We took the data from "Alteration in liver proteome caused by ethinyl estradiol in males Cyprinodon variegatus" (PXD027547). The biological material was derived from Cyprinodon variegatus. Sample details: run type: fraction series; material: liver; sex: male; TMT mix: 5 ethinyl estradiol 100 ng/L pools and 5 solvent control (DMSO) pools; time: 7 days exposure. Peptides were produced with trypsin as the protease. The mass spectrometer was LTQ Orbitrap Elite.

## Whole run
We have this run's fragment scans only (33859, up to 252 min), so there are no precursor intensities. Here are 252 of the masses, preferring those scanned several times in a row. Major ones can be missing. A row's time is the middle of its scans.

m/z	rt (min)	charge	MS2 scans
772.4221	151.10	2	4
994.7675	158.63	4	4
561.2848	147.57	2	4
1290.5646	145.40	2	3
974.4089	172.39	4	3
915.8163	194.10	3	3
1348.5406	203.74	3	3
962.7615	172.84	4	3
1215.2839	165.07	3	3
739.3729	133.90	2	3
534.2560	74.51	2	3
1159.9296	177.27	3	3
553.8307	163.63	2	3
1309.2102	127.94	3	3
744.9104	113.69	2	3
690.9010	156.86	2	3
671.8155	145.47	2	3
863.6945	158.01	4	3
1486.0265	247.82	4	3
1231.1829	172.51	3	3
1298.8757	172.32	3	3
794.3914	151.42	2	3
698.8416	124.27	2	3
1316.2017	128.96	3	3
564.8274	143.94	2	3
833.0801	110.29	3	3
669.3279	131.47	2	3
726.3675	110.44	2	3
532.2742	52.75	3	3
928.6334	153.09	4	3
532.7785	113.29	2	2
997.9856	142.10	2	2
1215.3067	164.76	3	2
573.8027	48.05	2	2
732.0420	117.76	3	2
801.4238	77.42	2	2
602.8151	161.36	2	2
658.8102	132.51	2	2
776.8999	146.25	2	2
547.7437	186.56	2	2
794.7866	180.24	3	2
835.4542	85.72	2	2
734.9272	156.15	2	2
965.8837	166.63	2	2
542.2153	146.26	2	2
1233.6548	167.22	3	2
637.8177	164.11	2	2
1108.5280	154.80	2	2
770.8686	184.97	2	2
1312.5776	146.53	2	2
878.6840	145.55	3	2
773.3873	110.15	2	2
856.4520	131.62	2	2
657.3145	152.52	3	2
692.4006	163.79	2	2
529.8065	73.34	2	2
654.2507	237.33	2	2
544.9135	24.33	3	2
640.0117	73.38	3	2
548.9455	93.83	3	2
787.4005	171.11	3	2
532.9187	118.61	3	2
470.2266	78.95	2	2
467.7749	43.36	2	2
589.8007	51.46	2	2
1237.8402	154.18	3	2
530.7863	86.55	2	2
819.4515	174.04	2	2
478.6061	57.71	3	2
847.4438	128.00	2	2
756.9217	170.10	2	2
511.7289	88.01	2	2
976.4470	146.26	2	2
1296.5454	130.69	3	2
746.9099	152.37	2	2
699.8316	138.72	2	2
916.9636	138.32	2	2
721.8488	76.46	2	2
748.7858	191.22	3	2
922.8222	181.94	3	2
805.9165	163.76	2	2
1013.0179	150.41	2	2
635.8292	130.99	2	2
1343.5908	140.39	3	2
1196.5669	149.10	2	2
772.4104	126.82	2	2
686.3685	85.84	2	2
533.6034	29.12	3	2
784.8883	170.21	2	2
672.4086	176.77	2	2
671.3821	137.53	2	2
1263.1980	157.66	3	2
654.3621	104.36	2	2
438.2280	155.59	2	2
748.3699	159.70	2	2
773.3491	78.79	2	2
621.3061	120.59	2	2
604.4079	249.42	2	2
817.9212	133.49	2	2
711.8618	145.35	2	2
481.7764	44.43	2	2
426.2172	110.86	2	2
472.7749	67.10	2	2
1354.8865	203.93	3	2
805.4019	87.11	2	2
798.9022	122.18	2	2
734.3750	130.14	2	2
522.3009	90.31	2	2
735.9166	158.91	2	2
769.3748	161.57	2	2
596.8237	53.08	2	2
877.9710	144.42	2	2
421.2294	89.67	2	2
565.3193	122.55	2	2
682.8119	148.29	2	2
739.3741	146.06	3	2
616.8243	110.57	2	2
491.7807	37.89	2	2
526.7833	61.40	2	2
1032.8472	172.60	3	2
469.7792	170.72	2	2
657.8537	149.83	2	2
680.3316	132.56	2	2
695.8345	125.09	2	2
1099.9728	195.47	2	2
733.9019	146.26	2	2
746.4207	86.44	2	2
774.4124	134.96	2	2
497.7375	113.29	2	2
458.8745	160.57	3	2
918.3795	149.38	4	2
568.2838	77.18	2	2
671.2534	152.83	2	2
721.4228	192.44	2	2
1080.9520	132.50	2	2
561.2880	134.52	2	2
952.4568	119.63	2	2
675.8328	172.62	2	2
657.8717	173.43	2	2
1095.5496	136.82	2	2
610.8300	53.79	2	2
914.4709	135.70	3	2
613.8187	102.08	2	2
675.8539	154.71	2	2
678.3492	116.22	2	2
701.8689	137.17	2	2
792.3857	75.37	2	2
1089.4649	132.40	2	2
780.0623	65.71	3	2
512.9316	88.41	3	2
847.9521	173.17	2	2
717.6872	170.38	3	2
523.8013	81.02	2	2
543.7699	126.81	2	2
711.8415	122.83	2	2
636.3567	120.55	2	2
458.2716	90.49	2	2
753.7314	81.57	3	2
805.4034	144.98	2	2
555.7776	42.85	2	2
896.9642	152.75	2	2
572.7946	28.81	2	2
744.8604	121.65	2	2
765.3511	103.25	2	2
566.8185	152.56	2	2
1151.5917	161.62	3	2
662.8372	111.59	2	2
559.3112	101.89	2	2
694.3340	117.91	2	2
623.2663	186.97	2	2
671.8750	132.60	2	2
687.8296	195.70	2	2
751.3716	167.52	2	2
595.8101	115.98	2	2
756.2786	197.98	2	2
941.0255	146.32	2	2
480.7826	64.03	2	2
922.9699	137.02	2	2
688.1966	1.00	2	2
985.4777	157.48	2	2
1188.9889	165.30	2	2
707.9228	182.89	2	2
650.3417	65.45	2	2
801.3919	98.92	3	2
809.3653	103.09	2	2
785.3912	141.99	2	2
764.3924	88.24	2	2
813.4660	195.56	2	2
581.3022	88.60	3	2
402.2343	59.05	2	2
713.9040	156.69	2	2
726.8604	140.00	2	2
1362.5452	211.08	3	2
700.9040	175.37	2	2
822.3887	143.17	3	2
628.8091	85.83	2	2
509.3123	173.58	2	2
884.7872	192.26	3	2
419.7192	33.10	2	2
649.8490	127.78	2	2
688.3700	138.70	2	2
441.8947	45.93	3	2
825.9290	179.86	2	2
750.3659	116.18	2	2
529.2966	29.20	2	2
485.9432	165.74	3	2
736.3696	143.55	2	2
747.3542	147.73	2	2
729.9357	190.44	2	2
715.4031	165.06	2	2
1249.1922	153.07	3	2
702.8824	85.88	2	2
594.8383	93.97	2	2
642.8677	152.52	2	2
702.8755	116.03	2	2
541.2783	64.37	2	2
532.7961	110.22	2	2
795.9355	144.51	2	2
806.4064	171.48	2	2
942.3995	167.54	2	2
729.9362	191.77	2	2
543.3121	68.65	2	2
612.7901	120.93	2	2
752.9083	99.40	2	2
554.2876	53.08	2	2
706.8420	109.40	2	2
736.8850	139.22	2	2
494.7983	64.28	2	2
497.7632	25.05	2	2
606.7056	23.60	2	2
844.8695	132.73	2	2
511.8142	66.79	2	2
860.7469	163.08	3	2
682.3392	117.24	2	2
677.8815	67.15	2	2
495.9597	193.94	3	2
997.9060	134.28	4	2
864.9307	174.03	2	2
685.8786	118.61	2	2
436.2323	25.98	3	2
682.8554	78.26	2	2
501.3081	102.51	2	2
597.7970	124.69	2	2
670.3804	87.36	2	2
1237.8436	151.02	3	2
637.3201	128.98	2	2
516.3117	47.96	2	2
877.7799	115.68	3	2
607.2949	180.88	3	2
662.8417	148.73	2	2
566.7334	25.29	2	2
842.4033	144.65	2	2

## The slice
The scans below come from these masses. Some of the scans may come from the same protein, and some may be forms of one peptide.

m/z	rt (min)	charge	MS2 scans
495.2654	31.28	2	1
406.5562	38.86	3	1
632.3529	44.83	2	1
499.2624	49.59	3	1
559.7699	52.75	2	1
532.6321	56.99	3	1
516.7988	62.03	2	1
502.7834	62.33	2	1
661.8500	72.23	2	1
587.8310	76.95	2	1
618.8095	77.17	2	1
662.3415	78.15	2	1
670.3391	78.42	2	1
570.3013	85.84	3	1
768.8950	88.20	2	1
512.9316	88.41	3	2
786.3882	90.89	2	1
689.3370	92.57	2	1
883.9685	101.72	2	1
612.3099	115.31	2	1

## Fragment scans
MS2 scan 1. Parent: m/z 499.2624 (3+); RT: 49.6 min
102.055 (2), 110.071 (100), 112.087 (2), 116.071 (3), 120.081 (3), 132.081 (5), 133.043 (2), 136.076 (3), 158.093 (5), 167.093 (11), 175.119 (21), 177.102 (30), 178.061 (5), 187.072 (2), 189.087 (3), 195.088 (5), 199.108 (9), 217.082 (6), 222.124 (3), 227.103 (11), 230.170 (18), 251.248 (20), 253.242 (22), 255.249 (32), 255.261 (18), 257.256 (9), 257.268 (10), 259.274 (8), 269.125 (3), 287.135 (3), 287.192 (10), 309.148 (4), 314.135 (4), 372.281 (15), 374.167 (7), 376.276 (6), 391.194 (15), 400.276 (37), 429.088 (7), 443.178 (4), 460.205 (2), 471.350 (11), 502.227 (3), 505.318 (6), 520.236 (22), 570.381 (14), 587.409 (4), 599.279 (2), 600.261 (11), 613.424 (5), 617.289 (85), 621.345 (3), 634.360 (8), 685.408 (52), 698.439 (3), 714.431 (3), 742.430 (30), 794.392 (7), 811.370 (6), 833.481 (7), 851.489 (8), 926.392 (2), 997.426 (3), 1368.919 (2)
Matches:
* [TMT6plex]-GLVADGHPESER | 0.99
Protein: Spectrin beta, non-erythrocytic 1 (A0A3Q2FLU7)
Peak assignments:
- immonium E, 102.055
- immonium H, 110.071
- immonium R-NH3, 112.087
- y1-NH3, 158.093
- internal GH-CO, 167.093
- y1, 175.119
- internal AD, 187.072
- internal ES-CO, 189.087
- internal GH, 195.088
- internal PE-CO, 199.108
- internal ES, 217.082
- internal PE, 227.103
- whole tag, 230.170
- y2-NH3, 287.135
- b1, 287.192
- y5^2, 309.148
- internal PES, 314.135
- a2, 372.281
- y3-NH3, 374.167
- y3, 391.194
- b2, 400.276
- internal PESE, 443.178
- a3, 471.350
- y4-H2O, 502.227
- y4, 520.236
- b4, 570.381
- y5-H2O, 599.279
- y5-NH3, 600.261
- y5, 617.289
- b5, 685.408
- a6, 714.431
- b6, 742.430
- y7, 811.370
- y8, 926.392
- y9, 997.426

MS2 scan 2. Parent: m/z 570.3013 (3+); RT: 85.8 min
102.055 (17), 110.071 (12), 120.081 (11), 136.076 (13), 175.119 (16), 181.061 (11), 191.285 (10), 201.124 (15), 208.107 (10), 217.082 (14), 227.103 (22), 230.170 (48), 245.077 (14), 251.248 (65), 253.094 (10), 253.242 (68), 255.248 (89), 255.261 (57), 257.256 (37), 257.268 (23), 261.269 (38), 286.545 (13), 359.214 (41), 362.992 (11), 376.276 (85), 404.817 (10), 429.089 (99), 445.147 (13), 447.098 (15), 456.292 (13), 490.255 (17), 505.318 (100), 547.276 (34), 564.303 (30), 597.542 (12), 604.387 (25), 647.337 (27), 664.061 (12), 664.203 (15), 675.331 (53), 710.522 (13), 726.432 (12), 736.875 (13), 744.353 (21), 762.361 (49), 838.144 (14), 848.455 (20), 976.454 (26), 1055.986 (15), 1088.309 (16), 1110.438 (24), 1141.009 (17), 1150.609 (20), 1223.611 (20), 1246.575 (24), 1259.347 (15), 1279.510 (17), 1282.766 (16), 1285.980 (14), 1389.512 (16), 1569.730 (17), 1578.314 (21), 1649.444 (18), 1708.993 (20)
Matches:
* [TMT6plex]-EMGQSVDEVEK[TMT6plex] | 0.99
Protein: Spectrin beta, non-erythrocytic 1 (A0A3Q2FLU7)
Peak assignments:
- immonium E, 102.055
- whole tag, 230.170
- b1, 359.214
- y1, 376.276
- b2, 490.255
- y2, 505.318
- b3, 547.276
- p-H2O^3, 564.303
- y3, 604.387
- a4, 647.337
- b4, 675.331
- b5-H2O, 744.353
- b5, 762.361
- y5, 848.455
- b7, 976.454

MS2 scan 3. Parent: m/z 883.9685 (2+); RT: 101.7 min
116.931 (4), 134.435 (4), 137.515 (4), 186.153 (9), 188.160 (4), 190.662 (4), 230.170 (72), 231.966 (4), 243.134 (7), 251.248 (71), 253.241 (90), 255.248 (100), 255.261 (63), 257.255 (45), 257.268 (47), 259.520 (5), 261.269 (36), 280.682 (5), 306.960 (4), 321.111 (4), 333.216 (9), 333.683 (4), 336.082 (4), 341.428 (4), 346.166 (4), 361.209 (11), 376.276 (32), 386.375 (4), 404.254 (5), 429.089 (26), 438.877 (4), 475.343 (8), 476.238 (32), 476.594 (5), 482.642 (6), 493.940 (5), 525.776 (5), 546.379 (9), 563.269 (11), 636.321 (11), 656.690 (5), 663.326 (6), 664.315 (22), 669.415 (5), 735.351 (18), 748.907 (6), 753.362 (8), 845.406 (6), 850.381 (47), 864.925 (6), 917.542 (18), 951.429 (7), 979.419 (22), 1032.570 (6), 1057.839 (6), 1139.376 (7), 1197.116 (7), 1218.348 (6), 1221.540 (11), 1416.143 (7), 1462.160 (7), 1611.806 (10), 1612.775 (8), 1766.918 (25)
Matches:
* [TMT6plex]-MDSTAN[Deamidated]EIEAVK[TMT6plex] | 0.99
Protein: Protein disulfide-isomerase (A0A3Q2CL87)
Peak assignments:
- whole tag, 230.170
- a1, 333.216
- b1, 361.209
- y1, 376.276
- y2, 475.343
- b2, 476.238
- y3, 546.379
- b3, 563.269
- a4, 636.321
- b4, 664.315
- b5, 735.351
- b6, 850.381
- y6, 917.542
- a7, 951.429
- b7, 979.419
- y7, 1032.570
- b9, 1221.540
- p, 1766.918

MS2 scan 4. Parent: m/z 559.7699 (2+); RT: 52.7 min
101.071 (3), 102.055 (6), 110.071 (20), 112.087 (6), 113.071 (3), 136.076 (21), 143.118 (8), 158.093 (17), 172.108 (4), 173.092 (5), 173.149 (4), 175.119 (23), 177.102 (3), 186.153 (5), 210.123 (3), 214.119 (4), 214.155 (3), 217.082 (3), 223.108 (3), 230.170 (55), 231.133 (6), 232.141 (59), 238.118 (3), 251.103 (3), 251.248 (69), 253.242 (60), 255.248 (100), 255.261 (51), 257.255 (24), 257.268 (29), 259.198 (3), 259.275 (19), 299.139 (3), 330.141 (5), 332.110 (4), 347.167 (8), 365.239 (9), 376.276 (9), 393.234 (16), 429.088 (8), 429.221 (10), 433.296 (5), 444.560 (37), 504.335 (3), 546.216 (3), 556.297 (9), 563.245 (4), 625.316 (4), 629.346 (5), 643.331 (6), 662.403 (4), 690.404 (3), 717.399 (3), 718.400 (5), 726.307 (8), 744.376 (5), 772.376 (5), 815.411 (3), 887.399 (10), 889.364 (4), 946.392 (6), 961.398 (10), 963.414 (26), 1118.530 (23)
Matches:
* [TMT6plex]-YYSEDGR | 0.99
Protein: Heterogeneous nuclear ribonucleoprotein L2 (A0A3Q2EFL3)
Peak assignments:
- immonium E, 102.055
- immonium R-NH3, 112.087
- immonium Y, 136.076
- y1-NH3, 158.093
- y1, 175.119
- whole tag, 230.170
- y2, 232.141
- y3-NH3, 330.141
- internal SED, 332.110
- y3, 347.167
- a1, 365.239
- b1, 393.234
- y5-NH3, 546.216
- b2, 556.297
- y5, 563.245
- b3-H2O, 625.316
- b3, 643.331
- y6, 726.307
- a4, 744.376
- b4, 772.376
- b5, 887.399
- p, 1118.530

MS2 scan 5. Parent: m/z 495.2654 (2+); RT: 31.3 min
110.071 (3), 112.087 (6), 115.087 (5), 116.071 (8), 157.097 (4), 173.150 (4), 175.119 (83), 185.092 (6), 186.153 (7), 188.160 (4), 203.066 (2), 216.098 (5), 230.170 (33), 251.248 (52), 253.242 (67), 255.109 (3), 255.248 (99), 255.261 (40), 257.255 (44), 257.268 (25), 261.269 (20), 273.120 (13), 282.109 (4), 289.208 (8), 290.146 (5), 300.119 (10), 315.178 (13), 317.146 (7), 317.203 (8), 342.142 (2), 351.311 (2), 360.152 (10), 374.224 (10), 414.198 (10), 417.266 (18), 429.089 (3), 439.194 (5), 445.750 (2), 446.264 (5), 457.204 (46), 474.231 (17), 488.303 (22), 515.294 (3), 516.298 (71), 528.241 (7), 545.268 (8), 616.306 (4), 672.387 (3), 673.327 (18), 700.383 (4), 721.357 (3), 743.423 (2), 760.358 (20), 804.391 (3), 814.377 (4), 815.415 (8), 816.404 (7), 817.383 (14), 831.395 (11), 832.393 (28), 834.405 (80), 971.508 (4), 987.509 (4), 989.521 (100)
Matches:
* [TMT6plex]-SGAAPSDR | 0.99
Protein: Heterogeneous nuclear ribonucleoprotein L2 (A0A3Q2EFL3)
Peak assignments:
- immonium R-NH3, 112.087
- y1, 175.119
- whole tag, 230.170
- y2-NH3, 273.120
- internal PSD-H2O, 282.109
- a1, 289.208
- y2, 290.146
- internal PSD, 300.119
- b1, 317.203
- y3-NH3, 360.152
- b2, 374.224
- a3, 417.266
- y4-NH3, 457.204
- y4, 474.231
- a4, 488.303
- b4, 516.298
- y5-NH3, 528.241
- y5, 545.268
- y6, 616.306
- a6, 672.387
- y7, 673.327
- b6, 700.383
- b7, 815.415
- p, 989.521

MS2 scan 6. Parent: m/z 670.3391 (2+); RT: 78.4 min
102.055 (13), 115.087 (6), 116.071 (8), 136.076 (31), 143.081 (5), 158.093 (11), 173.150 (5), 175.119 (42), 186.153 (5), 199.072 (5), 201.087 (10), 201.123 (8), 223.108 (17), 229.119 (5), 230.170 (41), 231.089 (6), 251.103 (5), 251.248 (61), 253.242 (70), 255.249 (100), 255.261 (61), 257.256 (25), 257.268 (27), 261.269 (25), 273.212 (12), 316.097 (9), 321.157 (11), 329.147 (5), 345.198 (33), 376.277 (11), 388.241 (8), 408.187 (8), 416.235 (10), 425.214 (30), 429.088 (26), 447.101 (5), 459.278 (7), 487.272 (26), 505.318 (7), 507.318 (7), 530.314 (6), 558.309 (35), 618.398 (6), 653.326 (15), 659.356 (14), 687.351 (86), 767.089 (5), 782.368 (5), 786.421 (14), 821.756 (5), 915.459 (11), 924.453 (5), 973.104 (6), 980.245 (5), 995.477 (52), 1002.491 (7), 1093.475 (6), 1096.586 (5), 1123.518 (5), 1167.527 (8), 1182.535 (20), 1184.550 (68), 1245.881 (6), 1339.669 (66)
Matches:
* [TMT6plex]-DAAAEVESYR | 0.99
Protein: Spectrin beta, non-erythrocytic 1 (A0A3Q2FLU7)
Peak assignments:
- immonium E, 102.055
- immonium Y, 136.076
- y1-NH3, 158.093
- y1, 175.119
- whole tag, 230.170
- y2-NH3, 321.157
- b1, 345.198
- a2, 388.241
- y3-NH3, 408.187
- b2, 416.235
- y3, 425.214
- a3, 459.278
- b3, 487.272
- a4, 530.314
- b4, 558.309
- y5, 653.326
- a5, 659.356
- b5, 687.351
- y6, 782.368
- b6, 786.421
- b7, 915.459
- y9, 995.477
- b8, 1002.491
- p, 1339.669

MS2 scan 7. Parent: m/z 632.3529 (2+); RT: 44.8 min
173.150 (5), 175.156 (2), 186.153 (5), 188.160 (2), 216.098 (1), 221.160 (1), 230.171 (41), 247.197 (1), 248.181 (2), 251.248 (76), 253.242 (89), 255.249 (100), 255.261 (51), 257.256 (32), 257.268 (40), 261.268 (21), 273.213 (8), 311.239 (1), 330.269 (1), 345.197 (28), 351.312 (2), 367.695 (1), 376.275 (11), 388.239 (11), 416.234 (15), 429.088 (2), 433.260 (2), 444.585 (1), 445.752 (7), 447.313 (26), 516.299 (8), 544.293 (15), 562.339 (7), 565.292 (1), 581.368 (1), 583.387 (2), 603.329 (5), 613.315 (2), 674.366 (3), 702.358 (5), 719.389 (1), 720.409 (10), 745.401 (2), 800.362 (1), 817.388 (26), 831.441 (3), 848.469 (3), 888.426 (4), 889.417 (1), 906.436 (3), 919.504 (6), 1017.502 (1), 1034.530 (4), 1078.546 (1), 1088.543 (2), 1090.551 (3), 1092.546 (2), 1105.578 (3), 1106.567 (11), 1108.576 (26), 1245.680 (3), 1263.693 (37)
Matches:
* [TMT6plex]-DAQSADAK[TMT6plex] | 0.99
Protein: Protein disulfide-isomerase (A0A3Q2CL87)
Peak assignments:
- whole tag, 230.171
- b1, 345.197
- y1, 376.275
- a2, 388.239
- b2, 416.234
- y2, 447.313
- a3, 516.299
- b3, 544.293
- y3, 562.339
- b4-H2O, 613.315
- a5, 674.366
- b5, 702.358
- y5, 720.409
- b6-NH3, 800.362
- b6, 817.388
- y6-NH3, 831.441
- y6, 848.469
- b7, 888.426
- y7, 919.504
- p, 1263.693

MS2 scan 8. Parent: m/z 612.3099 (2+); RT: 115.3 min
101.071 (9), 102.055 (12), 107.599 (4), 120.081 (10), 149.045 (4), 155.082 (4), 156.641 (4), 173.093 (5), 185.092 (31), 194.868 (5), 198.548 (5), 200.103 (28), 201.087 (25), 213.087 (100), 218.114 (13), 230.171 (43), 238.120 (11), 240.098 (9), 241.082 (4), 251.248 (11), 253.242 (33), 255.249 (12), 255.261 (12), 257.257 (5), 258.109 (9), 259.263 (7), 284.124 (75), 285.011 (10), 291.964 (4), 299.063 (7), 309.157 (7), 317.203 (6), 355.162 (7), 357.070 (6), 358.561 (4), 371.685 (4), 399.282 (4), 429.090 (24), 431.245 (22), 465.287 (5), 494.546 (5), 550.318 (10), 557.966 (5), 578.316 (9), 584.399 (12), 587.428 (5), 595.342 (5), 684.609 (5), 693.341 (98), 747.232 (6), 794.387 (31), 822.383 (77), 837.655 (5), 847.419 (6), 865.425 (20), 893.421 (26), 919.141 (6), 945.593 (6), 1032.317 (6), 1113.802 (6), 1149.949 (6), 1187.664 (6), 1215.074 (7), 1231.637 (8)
Matches:
* [TMT6plex]-SNFDEALQA | 0.99
Protein: Protein disulfide-isomerase (A0A3Q2CL87)
Peak assignments:
- immonium Q, 101.071
- immonium E, 102.055
- immonium F, 120.081
- y2-H2O, 200.103
- y2-NH3, 201.087
- y2, 218.114
- whole tag, 230.171
- b1, 317.203
- b2, 431.245
- a3, 550.318
- b3, 578.316
- b4, 693.341
- a5, 794.387
- b5, 822.383
- a6, 865.425
- b6, 893.421

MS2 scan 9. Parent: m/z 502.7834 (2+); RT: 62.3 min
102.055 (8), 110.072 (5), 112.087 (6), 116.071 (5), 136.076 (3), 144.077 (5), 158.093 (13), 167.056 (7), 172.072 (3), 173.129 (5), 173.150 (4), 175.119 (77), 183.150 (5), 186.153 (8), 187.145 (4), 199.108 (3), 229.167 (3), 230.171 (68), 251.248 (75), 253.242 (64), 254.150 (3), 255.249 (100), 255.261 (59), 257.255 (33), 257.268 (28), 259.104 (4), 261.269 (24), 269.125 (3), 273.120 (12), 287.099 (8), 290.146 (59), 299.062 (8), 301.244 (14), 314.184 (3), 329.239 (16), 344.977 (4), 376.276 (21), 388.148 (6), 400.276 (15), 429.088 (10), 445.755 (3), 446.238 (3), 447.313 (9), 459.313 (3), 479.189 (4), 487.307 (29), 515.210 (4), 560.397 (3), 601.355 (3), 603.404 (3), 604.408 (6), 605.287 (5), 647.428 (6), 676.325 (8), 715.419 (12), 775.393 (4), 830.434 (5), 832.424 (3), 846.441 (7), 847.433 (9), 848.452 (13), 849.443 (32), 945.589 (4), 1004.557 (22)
Matches:
* [TMT6plex]-VASIDDR | 0.95
Protein: Spectrin beta, non-erythrocytic 1 (A0A3Q2FLU7)
Peak assignments:
- immonium R-NH3, 112.087
- y1-NH3, 158.093
- y1, 175.119
- whole tag, 230.171
- y2-NH3, 273.120
- y2, 290.146
- a1, 301.244
- b1, 329.239
- y3-NH3, 388.148
- b2, 400.276
- a3, 459.313
- b3, 487.307
- y5, 605.287
- y6, 676.325
- b5, 715.419
- p, 1004.557

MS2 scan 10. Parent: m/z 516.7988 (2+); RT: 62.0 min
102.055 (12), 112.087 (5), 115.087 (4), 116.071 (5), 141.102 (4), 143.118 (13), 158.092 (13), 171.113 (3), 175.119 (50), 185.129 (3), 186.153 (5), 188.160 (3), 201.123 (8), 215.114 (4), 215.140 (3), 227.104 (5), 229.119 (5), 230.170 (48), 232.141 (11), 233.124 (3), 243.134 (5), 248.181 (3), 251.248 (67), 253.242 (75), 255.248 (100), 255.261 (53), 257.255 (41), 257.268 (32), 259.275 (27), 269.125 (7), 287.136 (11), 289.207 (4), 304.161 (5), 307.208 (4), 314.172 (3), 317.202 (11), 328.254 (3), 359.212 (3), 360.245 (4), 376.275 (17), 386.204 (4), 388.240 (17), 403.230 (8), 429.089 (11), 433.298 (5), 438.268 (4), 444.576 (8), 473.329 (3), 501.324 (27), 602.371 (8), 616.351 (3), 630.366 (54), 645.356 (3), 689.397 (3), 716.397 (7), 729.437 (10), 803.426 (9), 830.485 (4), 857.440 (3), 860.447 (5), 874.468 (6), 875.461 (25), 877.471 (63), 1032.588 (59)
Matches:
* [TMT6plex]-SALEVER | 0.85
* another sequence or form | 0.15
Protein: Malonate--CoA ligase ACSF3, mitochondrial (A0A3Q2GKZ9)
Peak assignments:
- immonium E, 102.055
- immonium R-NH3, 112.087
- y1-NH3, 158.092
- y1, 175.119
- whole tag, 230.170
- y2-NH3, 287.136
- a1, 289.207
- y2, 304.161
- internal ALE, 314.172
- b1, 317.202
- a2, 360.245
- y3-NH3, 386.204
- b2, 388.240
- y3, 403.230
- a3, 473.329
- b3, 501.324
- a4, 602.371
- b4, 630.366
- y5, 645.356
- y6, 716.397
- b5, 729.437
- p, 1032.588

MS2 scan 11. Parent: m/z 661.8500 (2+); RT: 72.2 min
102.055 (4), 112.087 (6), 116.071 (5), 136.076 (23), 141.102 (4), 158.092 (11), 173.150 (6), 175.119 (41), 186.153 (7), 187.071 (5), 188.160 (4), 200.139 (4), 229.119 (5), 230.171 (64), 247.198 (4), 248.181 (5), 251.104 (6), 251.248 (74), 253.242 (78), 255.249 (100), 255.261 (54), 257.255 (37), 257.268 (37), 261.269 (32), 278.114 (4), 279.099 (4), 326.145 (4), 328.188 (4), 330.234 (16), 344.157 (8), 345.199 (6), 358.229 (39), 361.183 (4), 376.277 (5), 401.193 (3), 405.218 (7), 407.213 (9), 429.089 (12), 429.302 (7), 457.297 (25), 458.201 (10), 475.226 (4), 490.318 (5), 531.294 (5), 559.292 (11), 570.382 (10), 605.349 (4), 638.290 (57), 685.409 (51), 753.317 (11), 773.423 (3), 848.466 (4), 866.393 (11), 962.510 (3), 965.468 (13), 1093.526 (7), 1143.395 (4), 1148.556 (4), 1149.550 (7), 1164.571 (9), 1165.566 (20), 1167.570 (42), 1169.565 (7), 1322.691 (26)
Matches:
* [TMT6plex]-QVIDYNGER | 0.99
Protein: Protein disulfide-isomerase (A0A3Q2CL87)
Peak assignments:
- immonium E, 102.055
- immonium R-NH3, 112.087
- immonium Y, 136.076
- y1-NH3, 158.092
- y1, 175.119
- whole tag, 230.171
- internal VID, 328.188
- a1, 330.234
- y3-NH3, 344.157
- b1, 358.229
- y3, 361.183
- a2, 429.302
- b2, 457.297
- y4-NH3, 458.201
- y4, 475.226
- b3, 570.382
- y5, 638.290
- b4, 685.409
- y6, 753.317
- b5, 848.466
- y7, 866.393
- b6, 962.510
- y8, 965.468
- p, 1322.691

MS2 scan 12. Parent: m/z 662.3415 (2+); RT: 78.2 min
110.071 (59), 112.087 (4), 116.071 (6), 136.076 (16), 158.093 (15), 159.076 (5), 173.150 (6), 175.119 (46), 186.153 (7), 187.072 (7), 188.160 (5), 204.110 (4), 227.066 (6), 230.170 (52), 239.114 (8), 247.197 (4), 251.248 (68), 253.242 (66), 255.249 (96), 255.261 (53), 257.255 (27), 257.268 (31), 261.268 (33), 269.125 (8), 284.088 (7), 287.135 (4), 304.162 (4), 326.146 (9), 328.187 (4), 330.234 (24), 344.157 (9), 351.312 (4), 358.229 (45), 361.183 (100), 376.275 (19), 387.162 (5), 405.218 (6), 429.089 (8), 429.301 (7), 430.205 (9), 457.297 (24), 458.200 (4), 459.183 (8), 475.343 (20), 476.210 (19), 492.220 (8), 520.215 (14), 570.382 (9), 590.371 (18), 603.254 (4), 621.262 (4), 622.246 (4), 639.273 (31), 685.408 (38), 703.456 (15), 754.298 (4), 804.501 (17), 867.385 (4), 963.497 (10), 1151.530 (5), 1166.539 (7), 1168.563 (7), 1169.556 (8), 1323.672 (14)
Compared with scan 11, the neutral mass is about 0.98 Da heavier. Shared peaks include that scan's b1, b2, b3, b4, y1 and y3. Shifted by that mass: that scan's b6 to 963.497, y4 to 476.210, y5 to 639.273, y6 to 754.298, y7 to 867.385.
Matches:
* [TMT6plex]-QVIDYN[Deamidated]GER | 0.99
Protein: Protein disulfide-isomerase (A0A3Q2CL87)
Peak assignments:
- immonium R-NH3, 112.087
- immonium Y, 136.076
- y1-NH3, 158.093
- y1, 175.119
- whole tag, 230.170
- y2-NH3, 287.135
- y2, 304.162
- internal VID, 328.187
- a1, 330.234
- y3-NH3, 344.157
- b1, 358.229
- y3, 361.183
- a2, 429.301
- b2, 457.297
- y4-H2O, 458.200
- y4-NH3, 459.183
- y4, 476.210
- b3, 570.382
- y5-H2O, 621.262
- y5-NH3, 622.246
- y5, 639.273
- b4, 685.408
- y6, 754.298
- y7, 867.385
- b6, 963.497
- p, 1323.672

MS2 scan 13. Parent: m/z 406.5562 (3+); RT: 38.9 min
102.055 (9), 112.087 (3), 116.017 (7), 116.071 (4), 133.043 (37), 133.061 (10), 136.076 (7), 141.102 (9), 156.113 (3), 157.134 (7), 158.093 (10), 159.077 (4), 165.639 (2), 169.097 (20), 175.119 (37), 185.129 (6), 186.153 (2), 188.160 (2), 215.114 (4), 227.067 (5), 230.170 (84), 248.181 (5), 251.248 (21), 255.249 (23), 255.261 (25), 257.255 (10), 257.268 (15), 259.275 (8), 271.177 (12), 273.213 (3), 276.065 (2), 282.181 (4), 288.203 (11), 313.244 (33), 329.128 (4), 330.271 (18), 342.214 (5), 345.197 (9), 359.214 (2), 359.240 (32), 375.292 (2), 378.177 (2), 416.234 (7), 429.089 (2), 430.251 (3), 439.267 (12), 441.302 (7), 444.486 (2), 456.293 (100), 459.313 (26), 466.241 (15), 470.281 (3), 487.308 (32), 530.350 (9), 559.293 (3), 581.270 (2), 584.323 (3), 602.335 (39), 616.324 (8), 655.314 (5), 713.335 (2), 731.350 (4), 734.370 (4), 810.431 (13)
Matches:
* K[TMT6plex]EDC[Carbamidomethyl]PAIR | 0.65
* [TMT6plex]-KEDC[Carbamidomethyl]PAIR | 0.30
The site of the modification is ambiguous.
Protein: Protein disulfide-isomerase (A0A3Q2CL87)
Peak assignments (best match):
- immonium E, 102.055
- immonium R-NH3, 112.087
- immonium C(cam), 133.043
- internal PA-CO, 141.102
- internal AI-CO, 157.134
- y1-NH3, 158.093
- internal PA, 169.097
- y1, 175.119
- internal AI, 185.129
- whole tag, 230.170
- y2-NH3, 271.177
- internal DC[Carbamidomethyl], 276.065
- internal PAI, 282.181
- y2, 288.203
- internal C[Carbamidomethyl]PA, 329.128
- a1, 330.271
- y3-NH3, 342.214
- y3, 359.240
- y4-NH3, 439.267
- y4, 456.293
- a2, 459.313
- b2-NH3, 470.281
- b2, 487.308
- b3-H2O, 584.323
- b3, 602.335
- y5, 616.324
- y6-H2O, 713.335
- y6, 731.350

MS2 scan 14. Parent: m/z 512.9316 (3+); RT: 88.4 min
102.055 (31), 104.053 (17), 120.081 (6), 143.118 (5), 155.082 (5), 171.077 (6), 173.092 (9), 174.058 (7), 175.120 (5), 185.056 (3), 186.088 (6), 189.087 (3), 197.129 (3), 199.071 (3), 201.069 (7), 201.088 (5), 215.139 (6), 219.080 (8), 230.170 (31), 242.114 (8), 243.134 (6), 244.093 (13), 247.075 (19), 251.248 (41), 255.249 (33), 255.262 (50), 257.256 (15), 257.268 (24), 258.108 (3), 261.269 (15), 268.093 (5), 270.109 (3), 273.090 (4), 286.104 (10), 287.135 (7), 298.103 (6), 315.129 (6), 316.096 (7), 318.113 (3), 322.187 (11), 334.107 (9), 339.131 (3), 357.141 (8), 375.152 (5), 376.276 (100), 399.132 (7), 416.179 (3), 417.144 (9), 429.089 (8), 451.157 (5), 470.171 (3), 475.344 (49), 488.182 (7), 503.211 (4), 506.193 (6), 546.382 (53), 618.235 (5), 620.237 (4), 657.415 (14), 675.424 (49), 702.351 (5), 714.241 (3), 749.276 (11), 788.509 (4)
Compared with scan 3, this peptide measures about 230.15 Da lighter. Shared peaks include scan 3's y1, y2 and y3. Shifted by that mass: scan 3's b6 to 620.237, b7 to 749.276.
Matches:
* MDSTANEIEAVK[TMT6plex] | 0.99
Protein: Protein disulfide-isomerase (A0A3Q2CL87)
Peak assignments:
- immonium E, 102.055
- immonium M, 104.053
- internal TA-H2O, 155.082
- internal ST-H2O, 171.077
- internal TA, 173.092
- internal AN, 186.088
- internal ST, 189.087
- internal EA, 201.088
- internal EI-CO, 215.139
- a2, 219.080
- whole tag, 230.170
- internal EI, 243.134
- internal NE, 244.093
- b2, 247.075
- internal TAN, 287.135
- internal ANE, 315.129
- b3-H2O, 316.096
- b3, 334.107
- internal DSTA, 375.152
- y1, 376.276
- internal TANE, 416.179
- b4-H2O, 417.144
- y2, 475.344
- b5-H2O, 488.182
- b5, 506.193
- y3, 546.382
- b6, 620.237
- y4-H2O, 657.415
- y4, 675.424
- b7, 749.276
- y5, 788.509

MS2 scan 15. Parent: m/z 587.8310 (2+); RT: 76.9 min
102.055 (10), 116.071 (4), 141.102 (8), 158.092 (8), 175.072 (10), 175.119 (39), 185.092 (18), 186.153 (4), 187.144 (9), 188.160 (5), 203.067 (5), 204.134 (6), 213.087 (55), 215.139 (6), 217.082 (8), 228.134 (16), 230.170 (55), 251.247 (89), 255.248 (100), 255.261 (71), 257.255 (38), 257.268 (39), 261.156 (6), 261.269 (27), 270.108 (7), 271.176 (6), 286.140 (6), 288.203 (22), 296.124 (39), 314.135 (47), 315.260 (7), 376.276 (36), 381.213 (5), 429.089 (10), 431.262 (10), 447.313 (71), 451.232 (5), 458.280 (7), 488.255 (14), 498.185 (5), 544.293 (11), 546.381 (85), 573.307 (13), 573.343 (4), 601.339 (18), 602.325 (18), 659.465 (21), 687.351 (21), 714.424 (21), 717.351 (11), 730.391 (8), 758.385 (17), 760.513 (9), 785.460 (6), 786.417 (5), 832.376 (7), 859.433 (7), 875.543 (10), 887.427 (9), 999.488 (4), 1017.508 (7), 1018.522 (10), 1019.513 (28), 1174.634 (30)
Matches:
* DSPDTIVAK[TMT6plex] | 0.99
Protein: Protein disulfide-isomerase (A0A3Q2CL87)
Peak assignments:
- a2, 175.072
- b2, 203.067
- whole tag, 230.170
- y1, 376.276
- y2, 447.313
- b5-H2O, 498.185
- y3, 546.381
- y4, 659.465
- y5, 760.513
- y6, 875.543

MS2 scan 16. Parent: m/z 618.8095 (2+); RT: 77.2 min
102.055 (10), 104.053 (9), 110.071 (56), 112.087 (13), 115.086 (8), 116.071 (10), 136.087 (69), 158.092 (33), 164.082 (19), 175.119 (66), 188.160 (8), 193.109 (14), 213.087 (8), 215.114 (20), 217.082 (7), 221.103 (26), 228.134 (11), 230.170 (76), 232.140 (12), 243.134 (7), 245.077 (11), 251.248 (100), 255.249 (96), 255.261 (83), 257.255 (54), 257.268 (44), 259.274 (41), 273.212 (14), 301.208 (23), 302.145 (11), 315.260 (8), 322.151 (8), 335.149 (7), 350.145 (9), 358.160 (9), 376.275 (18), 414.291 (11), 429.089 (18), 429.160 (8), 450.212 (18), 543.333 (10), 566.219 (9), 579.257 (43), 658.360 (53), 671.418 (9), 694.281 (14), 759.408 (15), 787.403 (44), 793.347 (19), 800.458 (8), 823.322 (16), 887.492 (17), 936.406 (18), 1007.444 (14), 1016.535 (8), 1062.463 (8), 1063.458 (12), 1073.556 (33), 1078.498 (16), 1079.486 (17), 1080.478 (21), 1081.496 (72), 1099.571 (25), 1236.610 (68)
Matches:
* [TMT6plex]-ALEDEMSGR | 0.99
Protein: Spectrin beta, non-erythrocytic 1 (A0A3Q2FLU7)
Peak assignments:
- immonium E, 102.055
- immonium M, 104.053
- immonium R-NH3, 112.087
- y1-NH3, 158.092
- y1, 175.119
- y2-NH3, 215.114
- whole tag, 230.170
- y2, 232.140
- a1, 273.212
- b1, 301.208
- y3-NH3, 302.145
- internal LED, 358.160
- b2, 414.291
- y4, 450.212
- b3, 543.333
- y5, 579.257
- b4, 658.360
- y6, 694.281
- a5, 759.408
- b5, 787.403
- y7, 823.322
- y8, 936.406
- p, 1236.610

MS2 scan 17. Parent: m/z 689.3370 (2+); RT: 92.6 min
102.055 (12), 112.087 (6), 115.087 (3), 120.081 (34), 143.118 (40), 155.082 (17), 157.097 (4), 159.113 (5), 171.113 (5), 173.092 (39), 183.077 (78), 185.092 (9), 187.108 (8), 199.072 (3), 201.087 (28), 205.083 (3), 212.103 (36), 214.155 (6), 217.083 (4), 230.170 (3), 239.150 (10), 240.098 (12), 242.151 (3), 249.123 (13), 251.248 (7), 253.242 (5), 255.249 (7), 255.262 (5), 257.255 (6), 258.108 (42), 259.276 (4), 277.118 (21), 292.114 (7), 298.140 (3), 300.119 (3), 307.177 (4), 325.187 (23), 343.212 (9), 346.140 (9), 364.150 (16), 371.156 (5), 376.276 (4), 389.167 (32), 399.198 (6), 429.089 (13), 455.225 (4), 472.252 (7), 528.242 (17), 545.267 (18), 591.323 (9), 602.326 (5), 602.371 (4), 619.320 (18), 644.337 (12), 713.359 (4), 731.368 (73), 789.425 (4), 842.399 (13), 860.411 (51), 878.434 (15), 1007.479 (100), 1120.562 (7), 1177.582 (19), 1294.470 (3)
Matches:
* EAGIFESVRPSGE | 0.99
Protein: Cytochrome c oxidase subunit 6C (A0A3Q2DUV9)
Peak assignments:
- a1, 102.055
- immonium R-NH3, 112.087
- immonium F, 120.081
- internal GI-CO, 143.118
- internal PS-CO, 157.097
- internal SV-CO, 159.113
- internal GI, 171.113
- a2, 173.092
- b2-H2O, 183.077
- internal PS, 185.092
- internal SV, 187.108
- internal ES-H2O, 199.072
- b2, 201.087
- y2, 205.083
- internal ES, 217.083
- b3-H2O, 240.098
- internal AGI, 242.151
- internal FE-CO, 249.123
- b3, 258.108
- internal FE, 277.118
- y3, 292.114
- internal SVR, 343.212
- internal FES-H2O, 346.140
- internal FES, 364.150
- y4-H2O, 371.156
- y4, 389.167
- internal ESVR, 472.252
- y5-NH3, 528.242
- y5, 545.267
- y6, 644.337
- y7-H2O, 713.359
- y7, 731.368
- y8-H2O, 842.399
- y8, 860.411
- y9, 1007.479
- y10, 1120.562
- y11, 1177.582

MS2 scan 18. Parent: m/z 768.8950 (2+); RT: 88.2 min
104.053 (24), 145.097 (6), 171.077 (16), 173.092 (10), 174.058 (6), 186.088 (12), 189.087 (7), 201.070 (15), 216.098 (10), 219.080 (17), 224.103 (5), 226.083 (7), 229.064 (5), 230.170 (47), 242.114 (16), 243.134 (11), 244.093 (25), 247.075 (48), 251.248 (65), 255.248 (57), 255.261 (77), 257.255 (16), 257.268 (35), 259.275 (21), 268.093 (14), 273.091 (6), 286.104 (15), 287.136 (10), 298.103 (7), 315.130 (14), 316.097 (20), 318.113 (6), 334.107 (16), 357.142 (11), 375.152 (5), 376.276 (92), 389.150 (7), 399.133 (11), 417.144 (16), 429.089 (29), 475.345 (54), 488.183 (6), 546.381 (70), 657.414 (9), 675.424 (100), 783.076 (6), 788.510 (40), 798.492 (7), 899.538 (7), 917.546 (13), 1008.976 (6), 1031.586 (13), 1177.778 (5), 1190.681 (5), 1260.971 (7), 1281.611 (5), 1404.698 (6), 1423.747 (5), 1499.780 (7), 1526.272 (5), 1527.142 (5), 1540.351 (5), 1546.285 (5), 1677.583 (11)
Same neutral mass as scan 14, in a different charge state and at about the same time. Recurring here: scan 14's b2, b3, y1, y2, y3, y4 and y5.
Matches:
* MDSTANEIEAVK[TMT6plex] | 0.99
Protein: Protein disulfide-isomerase (A0A3Q2CL87)
Peak assignments:
- immonium M, 104.053
- internal TA-CO, 145.097
- internal ST-H2O, 171.077
- internal TA, 173.092
- internal AN, 186.088
- internal ST, 189.087
- internal NE-CO, 216.098
- a2, 219.080
- internal NE-H2O, 226.083
- b2-H2O, 229.064
- whole tag, 230.170
- internal EI, 243.134
- internal NE, 244.093
- b2, 247.075
- internal TAN, 287.136
- internal ANE, 315.130
- b3-H2O, 316.097
- b3, 334.107
- internal DSTA, 375.152
- y1, 376.276
- b4-H2O, 417.144
- y2, 475.345
- b5-H2O, 488.183
- y3, 546.381
- y4-H2O, 657.414
- y4, 675.424
- y5, 788.510
- y6-H2O, 899.538
- y6, 917.546
- y7, 1031.586

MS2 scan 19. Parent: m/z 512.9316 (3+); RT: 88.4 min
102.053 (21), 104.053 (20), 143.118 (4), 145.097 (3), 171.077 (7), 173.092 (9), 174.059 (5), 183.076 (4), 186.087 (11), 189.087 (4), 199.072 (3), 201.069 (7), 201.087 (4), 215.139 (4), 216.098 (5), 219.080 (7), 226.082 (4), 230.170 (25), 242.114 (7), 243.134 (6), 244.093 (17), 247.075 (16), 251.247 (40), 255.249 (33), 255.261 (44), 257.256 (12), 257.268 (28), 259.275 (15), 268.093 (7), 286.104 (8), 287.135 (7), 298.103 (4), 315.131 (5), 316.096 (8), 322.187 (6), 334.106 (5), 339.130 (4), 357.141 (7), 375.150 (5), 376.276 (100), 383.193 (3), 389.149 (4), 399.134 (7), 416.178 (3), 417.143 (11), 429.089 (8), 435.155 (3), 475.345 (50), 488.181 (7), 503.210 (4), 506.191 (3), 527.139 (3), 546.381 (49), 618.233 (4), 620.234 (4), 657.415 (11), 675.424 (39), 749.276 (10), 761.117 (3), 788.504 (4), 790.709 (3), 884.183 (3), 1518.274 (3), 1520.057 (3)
The same precursor as scan 14 and at about the same time. The peaks in common include scan 14's b5, b6, b7, y1, y2, y3, y4 and y5.
Matches:
* MDSTANEIEAVK[TMT6plex] | 0.99
Protein: Protein disulfide-isomerase (A0A3Q2CL87)
Peak assignments:
- immonium E, 102.053
- immonium M, 104.053
- internal TA-CO, 145.097
- internal ST-H2O, 171.077
- internal TA, 173.092
- internal EA-H2O, 183.076
- internal AN, 186.087
- internal ST, 189.087
- internal EA, 201.087
- internal EI-CO, 215.139
- internal NE-CO, 216.098
- a2, 219.080
- internal NE-H2O, 226.082
- whole tag, 230.170
- internal EI, 243.134
- internal NE, 244.093
- b2, 247.075
- internal TAN, 287.135
- internal ANE, 315.131
- b3-H2O, 316.096
- b3, 334.106
- internal DSTA, 375.150
- y1, 376.276
- internal TANE, 416.178
- b4-H2O, 417.143
- b4, 435.155
- y2, 475.345
- b5-H2O, 488.181
- b5, 506.191
- y3, 546.381
- b6, 620.234
- y4-H2O, 657.415
- y4, 675.424
- b7, 749.276
- y5, 788.504

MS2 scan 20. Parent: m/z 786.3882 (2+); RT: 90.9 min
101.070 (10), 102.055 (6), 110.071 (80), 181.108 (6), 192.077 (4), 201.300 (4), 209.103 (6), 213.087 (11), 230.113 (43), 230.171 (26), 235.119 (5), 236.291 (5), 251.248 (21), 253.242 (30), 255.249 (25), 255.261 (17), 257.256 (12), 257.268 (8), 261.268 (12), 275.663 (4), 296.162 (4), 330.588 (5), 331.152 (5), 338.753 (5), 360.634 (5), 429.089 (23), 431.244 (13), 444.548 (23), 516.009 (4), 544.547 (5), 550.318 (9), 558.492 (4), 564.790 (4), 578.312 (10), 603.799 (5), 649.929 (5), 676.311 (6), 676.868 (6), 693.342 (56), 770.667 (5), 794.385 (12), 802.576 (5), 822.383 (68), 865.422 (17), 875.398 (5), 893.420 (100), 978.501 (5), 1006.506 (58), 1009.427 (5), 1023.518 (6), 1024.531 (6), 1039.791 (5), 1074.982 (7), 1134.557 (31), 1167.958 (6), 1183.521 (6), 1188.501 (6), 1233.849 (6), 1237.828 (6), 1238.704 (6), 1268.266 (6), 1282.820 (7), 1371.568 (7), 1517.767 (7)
Against scan 8, this peptide measures about 348.16 Da heavier. Recurring here: that scan's b2, b3, b4, b5 and b6.
Matches:
* [TMT6plex]-SNFDEALQAHPN | 0.99
Protein: Protein disulfide-isomerase (A0A3Q2CL87)
Peak assignments:
- immonium Q, 101.070
- immonium E, 102.055
- immonium H, 110.071
- internal AH-CO, 181.108
- internal AH, 209.103
- y2-NH3, 213.087
- y2, 230.113
- whole tag, 230.171
- internal HP, 235.119
- b2, 431.244
- a3, 550.318
- b3, 578.312
- b4-NH3, 676.311
- b4, 693.342
- a5, 794.385
- b5, 822.383
- a6, 865.422
- b6, 893.420
- b7, 1006.506
- b8, 1134.557

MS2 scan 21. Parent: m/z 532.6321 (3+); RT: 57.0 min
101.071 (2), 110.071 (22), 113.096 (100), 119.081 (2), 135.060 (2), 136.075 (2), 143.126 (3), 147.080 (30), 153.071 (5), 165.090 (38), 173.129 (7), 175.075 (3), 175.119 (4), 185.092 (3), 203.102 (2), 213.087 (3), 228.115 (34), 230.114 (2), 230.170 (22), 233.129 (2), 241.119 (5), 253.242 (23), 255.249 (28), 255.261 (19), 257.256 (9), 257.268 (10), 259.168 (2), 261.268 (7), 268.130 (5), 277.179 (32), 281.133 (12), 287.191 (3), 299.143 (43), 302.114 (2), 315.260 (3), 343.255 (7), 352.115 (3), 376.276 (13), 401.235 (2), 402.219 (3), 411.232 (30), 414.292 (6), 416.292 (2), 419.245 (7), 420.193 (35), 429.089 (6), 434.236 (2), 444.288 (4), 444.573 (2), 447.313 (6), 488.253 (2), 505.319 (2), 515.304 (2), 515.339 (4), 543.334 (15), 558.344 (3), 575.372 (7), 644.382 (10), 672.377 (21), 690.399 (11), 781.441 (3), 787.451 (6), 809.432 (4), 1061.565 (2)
Matches:
* [TMT6plex]-LAEEHPDQAK[TMT6plex] | 0.99
Protein: Spectrin beta, non-erythrocytic 1 (A0A3Q2FLU7)
Peak assignments:
- immonium Q, 101.071
- immonium H, 110.071
- whole tag, 230.170
- a1, 315.260
- b1, 343.255
- y1, 376.276
- b2, 414.292
- y2, 447.313
- a3, 515.339
- b3, 543.334
- y3-NH3, 558.344
- y3, 575.372
- a4, 644.382
- b4, 672.377
- y4, 690.399
- a5, 781.441
- y5, 787.451
- b5, 809.432

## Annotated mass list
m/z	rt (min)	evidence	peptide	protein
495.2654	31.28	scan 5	[TMT6plex]-SGAAPSDR	Heterogeneous nuclear ribonucleoprotein L2 (A0A3Q2EFL3)
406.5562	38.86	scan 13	K[TMT6plex]EDC[Carbamidomethyl]PAIR (site uncertain)	Protein disulfide-isomerase (A0A3Q2CL87)
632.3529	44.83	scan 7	[TMT6plex]-DAQSADAK[TMT6plex]	Protein disulfide-isomerase (A0A3Q2CL87)
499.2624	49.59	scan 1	[TMT6plex]-GLVADGHPESER	Spectrin beta, non-erythrocytic 1 (A0A3Q2FLU7)
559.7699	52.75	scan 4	[TMT6plex]-YYSEDGR	Heterogeneous nuclear ribonucleoprotein L2 (A0A3Q2EFL3)
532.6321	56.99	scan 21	[TMT6plex]-LAEEHPDQAK[TMT6plex]	Spectrin beta, non-erythrocytic 1 (A0A3Q2FLU7)
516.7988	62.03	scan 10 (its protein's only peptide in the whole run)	[TMT6plex]-SALEVER	Malonate--CoA ligase ACSF3, mitochondrial (A0A3Q2GKZ9) (rests on one peptide)
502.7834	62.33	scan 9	[TMT6plex]-VASIDDR	Spectrin beta, non-erythrocytic 1 (A0A3Q2FLU7)
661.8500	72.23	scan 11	[TMT6plex]-QVIDYNGER	Protein disulfide-isomerase (A0A3Q2CL87)
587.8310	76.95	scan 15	DSPDTIVAK[TMT6plex]	Protein disulfide-isomerase (A0A3Q2CL87)
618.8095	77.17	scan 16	[TMT6plex]-ALEDEMSGR	Spectrin beta, non-erythrocytic 1 (A0A3Q2FLU7)
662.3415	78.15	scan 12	[TMT6plex]-QVIDYN[Deamidated]GER	Protein disulfide-isomerase (A0A3Q2CL87)
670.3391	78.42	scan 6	[TMT6plex]-DAAAEVESYR	Spectrin beta, non-erythrocytic 1 (A0A3Q2FLU7)
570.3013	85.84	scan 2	[TMT6plex]-EMGQSVDEVEK[TMT6plex]	Spectrin beta, non-erythrocytic 1 (A0A3Q2FLU7)
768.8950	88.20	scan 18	MDSTANEIEAVK[TMT6plex]	Protein disulfide-isomerase (A0A3Q2CL87)
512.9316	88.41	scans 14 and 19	MDSTANEIEAVK[TMT6plex]	Protein disulfide-isomerase (A0A3Q2CL87)
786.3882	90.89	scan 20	[TMT6plex]-SNFDEALQAHPN	Protein disulfide-isomerase (A0A3Q2CL87)
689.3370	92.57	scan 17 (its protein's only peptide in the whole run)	EAGIFESVRPSGE	Cytochrome c oxidase subunit 6C (A0A3Q2DUV9) (rests on one peptide)
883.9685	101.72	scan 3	[TMT6plex]-MDSTAN[Deamidated]EIEAVK[TMT6plex]	Protein disulfide-isomerase (A0A3Q2CL87)
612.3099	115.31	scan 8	[TMT6plex]-SNFDEALQA	Protein disulfide-isomerase (A0A3Q2CL87)

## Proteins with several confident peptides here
- Scans 1, 2, 6, 9, 16 and 21: 6 peptides of Spectrin beta, non-erythrocytic 1 (A0A3Q2FLU7). These scans cover residues 560-568, 666-675, 900-909, 1128-1134, 1534-1545 and 1919-1929 of its 1991 residues.
- Scans 3, 7, 8, 11, 12, 13, 14, 15, 18, 19 and 20: 7 peptides of Protein disulfide-isomerase (A0A3Q2CL87). These scans cover residues 31-42, 162-169, 308-315, 415-435 and 452-460 of its 512 residues.
- Scans 4 and 5: 2 peptides of Heterogeneous nuclear ribonucleoprotein L2 (A0A3Q2EFL3). These scans cover residues 8-14 and 474-481 of its 541 residues.